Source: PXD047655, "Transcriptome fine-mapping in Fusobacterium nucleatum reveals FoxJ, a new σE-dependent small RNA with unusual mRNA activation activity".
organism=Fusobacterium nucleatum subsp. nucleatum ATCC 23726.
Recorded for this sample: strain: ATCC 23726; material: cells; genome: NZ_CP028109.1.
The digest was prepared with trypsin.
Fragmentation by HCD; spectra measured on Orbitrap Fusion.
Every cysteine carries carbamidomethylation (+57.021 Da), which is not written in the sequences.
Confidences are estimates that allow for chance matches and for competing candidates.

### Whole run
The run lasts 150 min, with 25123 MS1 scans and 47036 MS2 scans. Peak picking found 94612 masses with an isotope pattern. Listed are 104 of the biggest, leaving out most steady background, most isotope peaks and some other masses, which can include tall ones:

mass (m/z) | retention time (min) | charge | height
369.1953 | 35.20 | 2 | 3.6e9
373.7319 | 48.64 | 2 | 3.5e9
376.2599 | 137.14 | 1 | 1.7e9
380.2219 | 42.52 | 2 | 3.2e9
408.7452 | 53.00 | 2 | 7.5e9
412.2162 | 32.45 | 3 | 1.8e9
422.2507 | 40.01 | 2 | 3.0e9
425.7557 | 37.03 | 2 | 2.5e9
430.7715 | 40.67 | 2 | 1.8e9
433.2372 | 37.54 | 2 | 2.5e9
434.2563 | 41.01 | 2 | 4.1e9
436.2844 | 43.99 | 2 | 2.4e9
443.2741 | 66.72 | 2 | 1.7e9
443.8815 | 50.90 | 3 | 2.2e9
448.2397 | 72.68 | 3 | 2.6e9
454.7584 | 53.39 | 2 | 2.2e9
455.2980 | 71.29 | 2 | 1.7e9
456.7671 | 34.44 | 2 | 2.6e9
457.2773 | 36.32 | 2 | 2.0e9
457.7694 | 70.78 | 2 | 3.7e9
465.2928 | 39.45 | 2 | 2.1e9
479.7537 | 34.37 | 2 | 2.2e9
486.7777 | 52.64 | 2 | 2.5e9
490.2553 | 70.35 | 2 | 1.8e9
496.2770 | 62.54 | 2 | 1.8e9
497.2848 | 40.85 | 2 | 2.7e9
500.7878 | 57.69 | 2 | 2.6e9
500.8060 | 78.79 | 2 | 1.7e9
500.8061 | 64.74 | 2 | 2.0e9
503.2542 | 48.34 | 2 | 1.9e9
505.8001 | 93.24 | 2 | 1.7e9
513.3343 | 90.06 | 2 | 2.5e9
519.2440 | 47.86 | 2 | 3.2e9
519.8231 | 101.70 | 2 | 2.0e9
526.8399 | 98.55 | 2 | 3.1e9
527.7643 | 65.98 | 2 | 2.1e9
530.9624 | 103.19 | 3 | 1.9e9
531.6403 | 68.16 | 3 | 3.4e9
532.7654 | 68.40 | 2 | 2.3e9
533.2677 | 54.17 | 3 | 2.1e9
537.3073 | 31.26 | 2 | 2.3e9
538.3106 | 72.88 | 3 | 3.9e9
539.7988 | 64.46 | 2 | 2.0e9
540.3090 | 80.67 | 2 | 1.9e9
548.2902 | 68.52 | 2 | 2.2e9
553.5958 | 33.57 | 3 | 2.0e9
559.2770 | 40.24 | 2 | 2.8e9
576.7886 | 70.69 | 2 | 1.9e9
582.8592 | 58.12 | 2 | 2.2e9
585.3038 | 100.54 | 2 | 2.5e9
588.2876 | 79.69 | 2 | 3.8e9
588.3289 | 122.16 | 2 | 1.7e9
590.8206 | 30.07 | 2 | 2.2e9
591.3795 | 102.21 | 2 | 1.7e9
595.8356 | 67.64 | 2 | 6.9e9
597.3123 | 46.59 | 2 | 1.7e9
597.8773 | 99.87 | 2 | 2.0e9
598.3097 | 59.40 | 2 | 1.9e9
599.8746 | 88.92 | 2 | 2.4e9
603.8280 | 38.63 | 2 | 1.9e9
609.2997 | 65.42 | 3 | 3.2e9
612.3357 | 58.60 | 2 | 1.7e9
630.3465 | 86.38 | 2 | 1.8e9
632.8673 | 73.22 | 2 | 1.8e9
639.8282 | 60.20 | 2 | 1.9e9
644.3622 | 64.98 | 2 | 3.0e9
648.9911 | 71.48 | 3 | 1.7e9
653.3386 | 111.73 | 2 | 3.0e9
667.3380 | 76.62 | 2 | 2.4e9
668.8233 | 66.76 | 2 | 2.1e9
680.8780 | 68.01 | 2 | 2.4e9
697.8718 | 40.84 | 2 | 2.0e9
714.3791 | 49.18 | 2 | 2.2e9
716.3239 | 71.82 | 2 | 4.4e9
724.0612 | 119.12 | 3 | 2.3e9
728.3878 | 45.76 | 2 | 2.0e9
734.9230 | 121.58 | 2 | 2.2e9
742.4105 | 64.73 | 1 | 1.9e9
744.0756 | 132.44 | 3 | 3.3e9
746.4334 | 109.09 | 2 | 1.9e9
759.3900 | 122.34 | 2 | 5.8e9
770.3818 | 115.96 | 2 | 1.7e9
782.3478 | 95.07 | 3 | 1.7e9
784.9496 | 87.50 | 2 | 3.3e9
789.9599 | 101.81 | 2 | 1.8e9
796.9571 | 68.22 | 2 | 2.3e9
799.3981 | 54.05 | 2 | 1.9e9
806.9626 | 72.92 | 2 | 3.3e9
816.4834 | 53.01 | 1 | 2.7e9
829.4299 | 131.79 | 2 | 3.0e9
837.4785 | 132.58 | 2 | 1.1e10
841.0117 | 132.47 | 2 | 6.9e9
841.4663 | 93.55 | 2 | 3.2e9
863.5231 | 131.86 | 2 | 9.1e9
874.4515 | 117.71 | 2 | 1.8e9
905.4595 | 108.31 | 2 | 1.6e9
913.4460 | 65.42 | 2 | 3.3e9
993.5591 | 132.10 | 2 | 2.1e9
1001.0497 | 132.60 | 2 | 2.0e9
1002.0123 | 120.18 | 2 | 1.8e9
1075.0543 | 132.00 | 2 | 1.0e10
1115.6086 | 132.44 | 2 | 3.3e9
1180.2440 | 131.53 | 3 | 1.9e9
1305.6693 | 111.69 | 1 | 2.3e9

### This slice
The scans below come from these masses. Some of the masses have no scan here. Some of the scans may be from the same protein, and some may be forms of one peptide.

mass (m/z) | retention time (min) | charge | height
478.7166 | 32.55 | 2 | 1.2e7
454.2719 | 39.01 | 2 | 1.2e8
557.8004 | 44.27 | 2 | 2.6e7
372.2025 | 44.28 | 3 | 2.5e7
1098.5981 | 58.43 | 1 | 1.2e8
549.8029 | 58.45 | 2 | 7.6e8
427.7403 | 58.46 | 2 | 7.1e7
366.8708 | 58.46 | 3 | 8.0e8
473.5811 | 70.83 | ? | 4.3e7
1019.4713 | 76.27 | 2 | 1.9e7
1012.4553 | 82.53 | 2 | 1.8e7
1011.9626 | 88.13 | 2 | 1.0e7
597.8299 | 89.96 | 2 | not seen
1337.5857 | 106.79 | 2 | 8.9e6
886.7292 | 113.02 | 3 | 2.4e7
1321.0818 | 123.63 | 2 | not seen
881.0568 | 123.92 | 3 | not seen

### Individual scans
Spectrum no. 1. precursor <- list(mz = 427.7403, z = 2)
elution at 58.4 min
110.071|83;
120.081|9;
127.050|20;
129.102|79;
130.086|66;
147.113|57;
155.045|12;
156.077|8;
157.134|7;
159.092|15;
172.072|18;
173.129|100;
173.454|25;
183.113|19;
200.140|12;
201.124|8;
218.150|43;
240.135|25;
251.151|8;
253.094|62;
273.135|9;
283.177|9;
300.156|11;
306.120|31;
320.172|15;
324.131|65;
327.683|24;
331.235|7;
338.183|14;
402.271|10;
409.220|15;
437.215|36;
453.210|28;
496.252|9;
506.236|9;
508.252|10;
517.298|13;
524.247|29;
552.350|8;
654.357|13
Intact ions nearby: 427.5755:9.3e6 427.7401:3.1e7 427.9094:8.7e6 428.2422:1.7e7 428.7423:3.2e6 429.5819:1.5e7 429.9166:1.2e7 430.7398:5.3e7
Ion assignments:
110.071,H immonium
129.102,y1-H2O
130.086,y1-NH3
147.113,y1
173.129,a2
183.113,b2-H2O
200.140,y2-H2O
201.124,b2
218.150,y2
251.151,internal LH
253.094,internal HD
300.156,internal DAI
320.172,b3-H2O
324.131,internal HDA
327.683,y6++
331.235,y3
338.183,b3
402.271,y4
437.215,internal LHDA
453.210,b4
496.252,a5
506.236,b5-H2O
517.298,y5
524.247,b5
654.357,y6
Candidate: SLHDAIAK
Confidence in the match: 99%
Runners-up: none close
From: Glutaconate CoA-transferase subunit A (gctA, D5RC25)

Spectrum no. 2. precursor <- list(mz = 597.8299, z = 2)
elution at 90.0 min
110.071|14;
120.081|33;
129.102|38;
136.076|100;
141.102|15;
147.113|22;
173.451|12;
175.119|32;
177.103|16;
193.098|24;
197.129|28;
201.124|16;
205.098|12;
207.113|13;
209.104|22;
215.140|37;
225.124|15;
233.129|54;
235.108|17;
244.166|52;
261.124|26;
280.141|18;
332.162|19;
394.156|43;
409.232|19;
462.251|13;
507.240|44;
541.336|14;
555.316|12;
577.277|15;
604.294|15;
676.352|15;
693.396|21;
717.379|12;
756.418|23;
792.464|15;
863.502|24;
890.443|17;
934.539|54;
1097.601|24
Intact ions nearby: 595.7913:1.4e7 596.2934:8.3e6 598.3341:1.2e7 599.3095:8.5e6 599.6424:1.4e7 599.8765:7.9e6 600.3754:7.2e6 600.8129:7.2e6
Ion assignments:
136.076,Y immonium
175.119,y1
233.129,a2
261.124,b2
332.162,b3
693.396,y5
792.464,y6
863.502,y7
934.539,y8
1097.601,y9
Candidate: PYAAVYEIIR
Confidence in the match: 99%
Runners-up: none close
From: Glutaconate CoA-transferase subunit A (gctA, D5RC25)

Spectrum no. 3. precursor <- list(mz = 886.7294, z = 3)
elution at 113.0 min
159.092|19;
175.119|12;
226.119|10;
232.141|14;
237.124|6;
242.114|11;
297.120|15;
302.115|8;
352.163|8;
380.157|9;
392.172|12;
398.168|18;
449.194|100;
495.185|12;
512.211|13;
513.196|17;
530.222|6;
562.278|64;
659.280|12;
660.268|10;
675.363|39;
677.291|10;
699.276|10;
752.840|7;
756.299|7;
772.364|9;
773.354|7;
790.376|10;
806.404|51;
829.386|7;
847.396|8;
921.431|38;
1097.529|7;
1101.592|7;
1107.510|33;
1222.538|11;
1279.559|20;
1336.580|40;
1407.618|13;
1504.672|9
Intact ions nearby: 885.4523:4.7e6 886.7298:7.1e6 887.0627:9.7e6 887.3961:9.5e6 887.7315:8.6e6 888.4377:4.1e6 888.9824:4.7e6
Ion assignments:
159.092,W immonium
175.119,y1
226.119,internal GPA
232.141,y2
242.114,internal SGP
297.120,b3-NH3
302.115,internal DW
392.172,y3
398.168,b4-NH3
449.194,y4
512.211,b5-H2O
513.196,b5-NH3
530.222,b5
562.278,y5
659.280,b6-H2O
660.268,b6-NH3
675.363,y6
677.291,b6
752.840,y14++
772.364,b7-H2O
773.354,b7-NH3
790.376,b7
806.404,y7
829.386,b8-H2O
847.396,b8
921.431,y8
1107.510,y9
1222.538,y10
1279.559,y11
1336.580,y12
1407.618,y13
1504.672,y14
Candidate: QGQTDFIGYSGPAGGDWDMLIGCGR
Confidence in the match: 99%
Runners-up: none close
From: Glutaconate CoA-transferase subunit A (gctA, D5RC25)

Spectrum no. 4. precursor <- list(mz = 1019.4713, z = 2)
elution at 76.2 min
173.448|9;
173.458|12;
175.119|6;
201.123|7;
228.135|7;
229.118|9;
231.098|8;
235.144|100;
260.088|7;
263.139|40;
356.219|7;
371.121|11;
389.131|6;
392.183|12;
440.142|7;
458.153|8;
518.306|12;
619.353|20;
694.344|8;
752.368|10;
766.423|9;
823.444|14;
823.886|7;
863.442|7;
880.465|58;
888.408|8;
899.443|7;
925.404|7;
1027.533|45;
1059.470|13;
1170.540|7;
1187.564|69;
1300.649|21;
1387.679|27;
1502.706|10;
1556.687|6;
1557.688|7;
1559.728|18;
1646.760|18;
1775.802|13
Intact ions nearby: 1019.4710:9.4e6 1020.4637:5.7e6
Ion assignments:
201.123,internal SL
229.118,internal VE
235.144,a2
260.088,internal SGD
263.139,b2
389.131,internal ESGD
392.183,b3
518.306,y4
619.353,y5
694.344,y12++
766.423,y6
823.444,y7
823.886,y15++
863.442,y8-NH3
880.465,y8
888.408,y16++
1027.533,y9
1170.540,y10-NH3
1187.564,y10
1300.649,y11
1387.679,y12
1502.706,y13
1559.728,y14
1646.760,y15
1775.802,y16
Candidate: YVESGDSLCFGGFTTNRK
Confidence in the match: 99%
Runners-up: none close
From: Glutaconate CoA-transferase subunit A (gctA, D5RC25)

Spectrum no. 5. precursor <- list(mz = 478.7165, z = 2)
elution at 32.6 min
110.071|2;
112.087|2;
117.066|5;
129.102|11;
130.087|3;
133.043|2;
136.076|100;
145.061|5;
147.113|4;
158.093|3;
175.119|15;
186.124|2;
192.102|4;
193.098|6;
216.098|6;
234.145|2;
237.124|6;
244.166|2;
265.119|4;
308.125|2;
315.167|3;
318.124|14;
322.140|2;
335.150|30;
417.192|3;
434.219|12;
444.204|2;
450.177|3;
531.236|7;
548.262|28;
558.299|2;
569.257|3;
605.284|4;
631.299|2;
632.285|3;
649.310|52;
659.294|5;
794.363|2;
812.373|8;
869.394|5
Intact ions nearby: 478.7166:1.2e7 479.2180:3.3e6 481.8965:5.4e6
Ion assignments:
112.087,R-NH3 immonium
117.066,a2
133.043,C(cam) immonium
136.076,Y immonium
145.061,b2
158.093,y1-NH3
175.119,y1
216.098,internal TN
237.124,internal YT-CO
265.119,internal YT
308.125,b3
315.167,internal TNV
318.124,y2-NH3
322.140,internal GYT
335.150,y2
417.192,y3-NH3
434.219,y3
531.236,y4-NH3
548.262,y4
631.299,y5-H2O
632.285,y5-NH3
649.310,y5
794.363,y6-H2O
812.373,y6
869.394,y7
Candidate: SGYTNVCR
Confidence in the match: 99%
Runners-up: none close
From: Glutaconate CoA-transferase subunit A (gctA, D5RC25)

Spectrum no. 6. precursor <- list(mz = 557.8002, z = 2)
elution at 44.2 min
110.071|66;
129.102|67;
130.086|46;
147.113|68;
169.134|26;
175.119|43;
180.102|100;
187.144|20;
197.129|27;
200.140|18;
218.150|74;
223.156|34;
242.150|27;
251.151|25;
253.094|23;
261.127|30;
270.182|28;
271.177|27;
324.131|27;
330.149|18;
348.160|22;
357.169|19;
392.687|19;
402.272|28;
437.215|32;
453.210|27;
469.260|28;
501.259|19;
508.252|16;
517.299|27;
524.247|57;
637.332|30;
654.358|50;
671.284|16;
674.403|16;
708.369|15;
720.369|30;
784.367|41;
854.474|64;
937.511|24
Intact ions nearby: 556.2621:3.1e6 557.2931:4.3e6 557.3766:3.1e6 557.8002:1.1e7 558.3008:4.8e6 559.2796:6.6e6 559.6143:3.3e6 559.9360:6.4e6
Against scan 1, the neutral mass is about 260.12 Da heavier. Recurring here: scan 1's y1, y2, y4, y5 and y6. Moved by the same mass: that scan's b5 to 784.367 (b7 here).
Ion assignments:
110.071,H immonium
129.102,y1-H2O
130.086,y1-NH3
147.113,y1
197.129,b2-CH4SO
200.140,y2-H2O
218.150,y2
223.156,internal LH-CO
251.151,internal LH
253.094,internal HD
261.127,b2
324.131,internal HDA
330.149,b3-H2O
348.160,b3
357.169,b6++
392.687,b7++
402.272,y4
437.215,internal LHDA
453.210,internal SLHD
469.260,y9-CH4SO++
501.259,y9++
517.299,y5
637.332,y6-NH3
654.358,y6
720.369,b7-CH4SO
784.367,b7
854.474,y8
937.511,y9-CH4SO
Candidate: IM(ox)SLHDAIAK
Confidence in the match: 99%
Runners-up: none close
From: Glutaconate CoA-transferase subunit A (gctA, D5RC25)

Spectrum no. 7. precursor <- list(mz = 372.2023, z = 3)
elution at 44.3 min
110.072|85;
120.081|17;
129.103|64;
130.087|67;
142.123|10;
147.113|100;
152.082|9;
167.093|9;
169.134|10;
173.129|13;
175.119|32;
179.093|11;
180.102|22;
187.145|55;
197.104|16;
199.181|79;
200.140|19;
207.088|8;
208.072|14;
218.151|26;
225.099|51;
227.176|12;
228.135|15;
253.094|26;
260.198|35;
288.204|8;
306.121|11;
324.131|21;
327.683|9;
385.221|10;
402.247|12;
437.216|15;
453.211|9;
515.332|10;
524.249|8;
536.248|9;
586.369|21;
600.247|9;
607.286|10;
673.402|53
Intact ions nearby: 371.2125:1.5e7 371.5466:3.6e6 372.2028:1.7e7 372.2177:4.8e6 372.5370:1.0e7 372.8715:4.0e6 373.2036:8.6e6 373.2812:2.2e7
Compared with scan 1, the neutral mass is about 260.12 Da heavier. Recurring here: that scan's y1, y2 and y6++.
Ion assignments:
110.072,H immonium
129.103,y1-H2O
130.087,y1-NH3
147.113,y1
200.140,y2-H2O
218.151,y2
324.131,internal HDA
327.683,y6++
437.216,internal LHDA
453.211,internal SLHD
Candidate: IM(ox)SLHDAIAK
Confidence in the match: 90%
Runners-up: none close
From: Glutaconate CoA-transferase subunit A (gctA, D5RC25)
Likely co-fragmented peptide: TISHSALNIR (3+, m/z 371.21): y1 175.119, y2 288.204, y3 402.247, y4 515.332, y5 586.369, y6 673.402

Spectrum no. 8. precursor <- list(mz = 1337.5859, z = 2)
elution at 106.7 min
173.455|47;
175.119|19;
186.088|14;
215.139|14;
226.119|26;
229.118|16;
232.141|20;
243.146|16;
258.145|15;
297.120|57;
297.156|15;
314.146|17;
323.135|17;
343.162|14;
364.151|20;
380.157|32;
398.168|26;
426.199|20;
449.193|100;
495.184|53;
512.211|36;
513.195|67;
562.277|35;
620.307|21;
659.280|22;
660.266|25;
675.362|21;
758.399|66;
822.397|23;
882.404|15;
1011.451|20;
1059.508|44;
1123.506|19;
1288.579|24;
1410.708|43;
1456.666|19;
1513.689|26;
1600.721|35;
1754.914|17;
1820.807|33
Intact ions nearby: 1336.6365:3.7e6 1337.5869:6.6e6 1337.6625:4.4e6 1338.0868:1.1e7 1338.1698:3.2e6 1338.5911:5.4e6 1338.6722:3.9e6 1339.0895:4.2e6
Compared with scan 3, this peptide measures about 15.99 Da heavier. The peaks in common include that scan's y1, y2, y4, y5 and y6. Moved by the same mass: that scan's y7 to 822.397, y9 to 1123.506.
Ion assignments:
175.119,y1
186.088,b2
226.119,internal GPA
232.141,y2
297.120,b3-NH3
314.146,b3
364.151,internal TDF
398.168,b4-NH3
449.193,y4
512.211,b5-H2O
513.195,b5-NH3
562.277,y5
659.280,b6-H2O
660.266,b6-NH3
675.362,y6
758.399,y7-CH4SO
822.397,y7
1059.508,y9-CH4SO
1123.506,y9
1288.579,y12-CH4SO
1456.666,y14-CH4SO
1513.689,y15-CH4SO
1600.721,y16-CH4SO
1820.807,y18-CH4SO
Candidate: QGQTDFIGYSGPAGGDWDM(ox)LIGCGR
Confidence in the match: 90%
Runners-up: none close
From: Glutaconate CoA-transferase subunit A (gctA, D5RC25)
Likely co-fragmented peptide: LDNKPAQEIQNNALIEFDNMVEK (2+, m/z 1337.17): b2 229.118, b3 343.162, y5 620.307, y7 882.404, y8 1011.451

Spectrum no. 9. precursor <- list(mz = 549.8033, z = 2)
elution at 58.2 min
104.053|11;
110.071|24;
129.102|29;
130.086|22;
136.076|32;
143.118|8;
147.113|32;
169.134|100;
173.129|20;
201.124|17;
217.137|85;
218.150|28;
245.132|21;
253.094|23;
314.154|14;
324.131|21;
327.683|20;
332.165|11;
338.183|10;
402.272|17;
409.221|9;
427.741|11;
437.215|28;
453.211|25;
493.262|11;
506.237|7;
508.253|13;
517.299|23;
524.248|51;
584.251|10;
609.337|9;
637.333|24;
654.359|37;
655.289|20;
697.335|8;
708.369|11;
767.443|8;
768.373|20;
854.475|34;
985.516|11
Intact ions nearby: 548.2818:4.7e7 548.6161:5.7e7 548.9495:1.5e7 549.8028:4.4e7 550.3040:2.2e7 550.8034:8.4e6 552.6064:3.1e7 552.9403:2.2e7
Compared with scan 7, the neutral mass is about 15.99 Da lighter. Recurring here: that scan's y1, y2 and y6++.
Ion assignments:
104.053,M immonium
110.071,H immonium
129.102,y1-H2O
130.086,y1-NH3
147.113,y1
201.124,y2-NH3
217.137,a2
218.150,y2
245.132,b2
253.094,internal HD
314.154,b3-H2O
324.131,internal HDA
327.683,y6++
332.165,b3
338.183,internal SLH
402.272,y4
427.741,y8++
437.215,internal LHDA
453.211,internal SLHD
493.262,y9++
517.299,y5
637.333,y6-NH3
654.359,y6
697.335,b6
767.443,y7
768.373,b7
854.475,y8
985.516,y9
Candidate: IMSLHDAIAK
Confidence in the match: 99%
Runners-up: none close
From: Glutaconate CoA-transferase subunit A (gctA, D5RC25)

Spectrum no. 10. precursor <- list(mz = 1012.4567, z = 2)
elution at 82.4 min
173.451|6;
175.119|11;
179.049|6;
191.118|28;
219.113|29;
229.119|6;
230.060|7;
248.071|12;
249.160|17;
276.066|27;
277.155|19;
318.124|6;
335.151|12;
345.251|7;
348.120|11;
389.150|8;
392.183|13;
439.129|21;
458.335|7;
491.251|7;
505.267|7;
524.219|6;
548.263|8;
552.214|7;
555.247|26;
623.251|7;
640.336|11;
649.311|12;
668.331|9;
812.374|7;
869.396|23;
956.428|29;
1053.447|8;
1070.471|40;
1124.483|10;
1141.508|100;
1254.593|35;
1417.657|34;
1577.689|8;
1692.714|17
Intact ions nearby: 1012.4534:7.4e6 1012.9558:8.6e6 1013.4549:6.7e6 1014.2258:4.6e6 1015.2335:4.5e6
Relative to scan 5, this peptide measures about 1067.48 Da heavier. The peaks in common include scan 5's y1, y2, y4, y5, y6 and y7.
Ion assignments:
175.119,y1
191.118,a2
219.113,b2
229.119,internal IN(deam)
248.071,internal N(deam)C-CO
249.160,internal YI-CO
276.066,internal N(deam)C
277.155,internal YI
318.124,y2-NH3
335.151,y2
389.150,internal IN(deam)C
439.129,internal N(deam)CY
548.263,y4
552.214,internal IN(deam)CY
649.311,y5
812.374,y6
869.396,y7
956.428,y8
1053.447,y9-NH3
1070.471,y9
1124.483,y10-NH3
1141.508,y10
1254.593,y11
1417.657,y12
1577.689,y13
1692.714,y14
Candidate: AFIN(deam)CYIANSGYTNVCR
Confidence in the match: 98%
Runners-up: none close
From: Glutaconate CoA-transferase subunit A (gctA, D5RC25)

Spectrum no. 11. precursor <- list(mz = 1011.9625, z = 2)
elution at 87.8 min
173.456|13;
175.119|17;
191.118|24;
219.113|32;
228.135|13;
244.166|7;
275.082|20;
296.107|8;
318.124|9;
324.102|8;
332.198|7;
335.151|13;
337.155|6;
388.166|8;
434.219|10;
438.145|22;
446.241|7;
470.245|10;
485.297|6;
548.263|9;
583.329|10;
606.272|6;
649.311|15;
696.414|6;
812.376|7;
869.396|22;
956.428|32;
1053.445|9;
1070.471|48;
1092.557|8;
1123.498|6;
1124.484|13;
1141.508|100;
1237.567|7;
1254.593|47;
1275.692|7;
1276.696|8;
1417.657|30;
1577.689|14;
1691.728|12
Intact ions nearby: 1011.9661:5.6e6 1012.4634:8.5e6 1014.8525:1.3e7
Against scan 10, the neutral mass is about 0.99 Da lighter. Shared peaks include that scan's y6, y7, y8, y9, y10, y11, y12 and y13. Moved by the same mass: scan 10's y14 to 1691.728.
Ion assignments:
175.119,y1
191.118,a2
219.113,b2
228.135,internal IN
275.082,internal NC
296.107,internal CY-CO
318.124,y2-NH3
324.102,internal CY
332.198,b3
335.151,y2
388.166,internal INC
434.219,y3
438.145,internal NCY
446.241,b4
548.263,y4
606.272,b5
649.311,y5
812.376,y6
869.396,y7
956.428,y8
1053.445,y9-NH3
1070.471,y9
1123.498,y10-H2O
1124.484,y10-NH3
1141.508,y10
1237.567,y11-NH3
1254.593,y11
1417.657,y12
1577.689,y13
1691.728,y14
Candidate: AFINCYIANSGYTNVCR
Confidence in the match: 99%
Runners-up: none close
From: Glutaconate CoA-transferase subunit A (gctA, D5RC25)

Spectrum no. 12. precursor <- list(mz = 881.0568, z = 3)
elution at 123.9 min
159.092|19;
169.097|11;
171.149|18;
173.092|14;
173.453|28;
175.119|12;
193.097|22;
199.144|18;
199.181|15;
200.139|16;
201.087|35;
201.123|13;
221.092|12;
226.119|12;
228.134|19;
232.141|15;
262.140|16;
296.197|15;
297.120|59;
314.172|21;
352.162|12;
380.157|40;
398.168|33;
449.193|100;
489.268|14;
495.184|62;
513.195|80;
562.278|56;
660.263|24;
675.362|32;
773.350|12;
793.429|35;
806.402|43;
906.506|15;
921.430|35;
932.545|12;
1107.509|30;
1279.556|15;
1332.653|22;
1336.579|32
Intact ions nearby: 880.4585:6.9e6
Compared with scan 3, the neutral mass is about 17.02 Da lighter. The peaks in common include that scan's y4, y5, y6, y7, y8, y9, y11 and y12. Shifted by that mass: that scan's b5 to 513.195, b6 to 660.263, b7 to 773.350.
Ion assignments:
159.092,W immonium
169.097,internal PA
175.119,y1
193.097,internal GY-CO
221.092,internal GY
226.119,internal GPA
232.141,y2
297.120,b3
380.157,b4-H2O
398.168,b4
449.193,y4
495.184,b5-H2O
513.195,b5
562.278,y5
660.263,b6
675.362,y6
773.350,b7
806.402,y7
921.430,y8
1107.509,y9
1279.556,y11
1336.579,y12
Candidate: (pyro)-QGQTDFIGYSGPAGGDWDMLIGCGR
Confidence in the match: 99%
Runners-up: none close
From: Glutaconate CoA-transferase subunit A (gctA, D5RC25)

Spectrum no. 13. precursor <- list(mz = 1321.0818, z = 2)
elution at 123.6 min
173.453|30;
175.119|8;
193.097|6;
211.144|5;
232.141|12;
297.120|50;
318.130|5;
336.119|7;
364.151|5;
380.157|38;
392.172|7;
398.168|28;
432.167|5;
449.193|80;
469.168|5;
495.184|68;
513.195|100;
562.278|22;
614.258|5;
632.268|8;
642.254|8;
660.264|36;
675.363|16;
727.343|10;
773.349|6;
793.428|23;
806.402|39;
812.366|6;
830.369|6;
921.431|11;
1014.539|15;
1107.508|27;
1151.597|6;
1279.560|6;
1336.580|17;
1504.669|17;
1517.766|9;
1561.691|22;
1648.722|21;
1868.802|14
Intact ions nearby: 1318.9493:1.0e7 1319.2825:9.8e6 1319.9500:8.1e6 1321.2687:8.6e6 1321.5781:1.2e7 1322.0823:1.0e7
Same neutral mass as scan 12, in a different charge state and at about the same time. Recurring here: that scan's y4, y5, y6, y7, y8, y9, y11 and y12.
Ion assignments:
175.119,y1
232.141,y2
297.120,b3
364.151,internal TDF
380.157,b4-H2O
392.172,y3
398.168,b4
432.167,y4-NH3
449.193,y4
495.184,b5-H2O
513.195,b5
562.278,y5
632.268,a6
642.254,b6-H2O
660.264,b6
675.363,y6
773.349,b7
806.402,y7
812.366,b8-H2O
830.369,b8
921.431,y8
1107.508,y9
1279.560,y11
1336.580,y12
1504.669,y14
1561.691,y15
1648.722,y16
1868.802,y18
Candidate: (pyro)-QGQTDFIGYSGPAGGDWDMLIGCGR
Confidence in the match: 99%
Runners-up: none close
From: Glutaconate CoA-transferase subunit A (gctA, D5RC25)

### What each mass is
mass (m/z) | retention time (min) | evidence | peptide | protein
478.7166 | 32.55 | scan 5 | SGYTNVCR | gctA
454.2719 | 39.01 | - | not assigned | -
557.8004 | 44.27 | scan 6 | IM(ox)SLHDAIAK | gctA
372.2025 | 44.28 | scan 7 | IM(ox)SLHDAIAK | gctA
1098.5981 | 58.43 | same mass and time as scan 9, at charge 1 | IMSLHDAIAK | gctA
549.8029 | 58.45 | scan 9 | IMSLHDAIAK | gctA
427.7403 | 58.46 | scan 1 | SLHDAIAK | gctA
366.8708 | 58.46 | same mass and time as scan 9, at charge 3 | IMSLHDAIAK | gctA
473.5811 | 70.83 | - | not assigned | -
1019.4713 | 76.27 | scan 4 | YVESGDSLCFGGFTTNRK | gctA
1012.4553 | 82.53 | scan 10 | AFIN(deam)CYIANSGYTNVCR | gctA
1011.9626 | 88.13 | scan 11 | AFINCYIANSGYTNVCR | gctA
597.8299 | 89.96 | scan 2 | PYAAVYEIIR | gctA
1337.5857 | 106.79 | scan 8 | QGQTDFIGYSGPAGGDWDM(ox)LIGCGR | gctA
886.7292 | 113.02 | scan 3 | QGQTDFIGYSGPAGGDWDMLIGCGR | gctA
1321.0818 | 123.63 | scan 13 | (pyro)-QGQTDFIGYSGPAGGDWDMLIGCGR | gctA
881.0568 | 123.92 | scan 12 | (pyro)-QGQTDFIGYSGPAGGDWDMLIGCGR | gctA

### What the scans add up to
- Scans 1, 2, 3, 4, 5, 6, 7, 8, 9, 10, 11, 12 and 13: 7 peptides of Glutaconate CoA-transferase subunit A (gctA, D5RC25). These scans cover residues 4-66 and 69-85 of its 321 residues.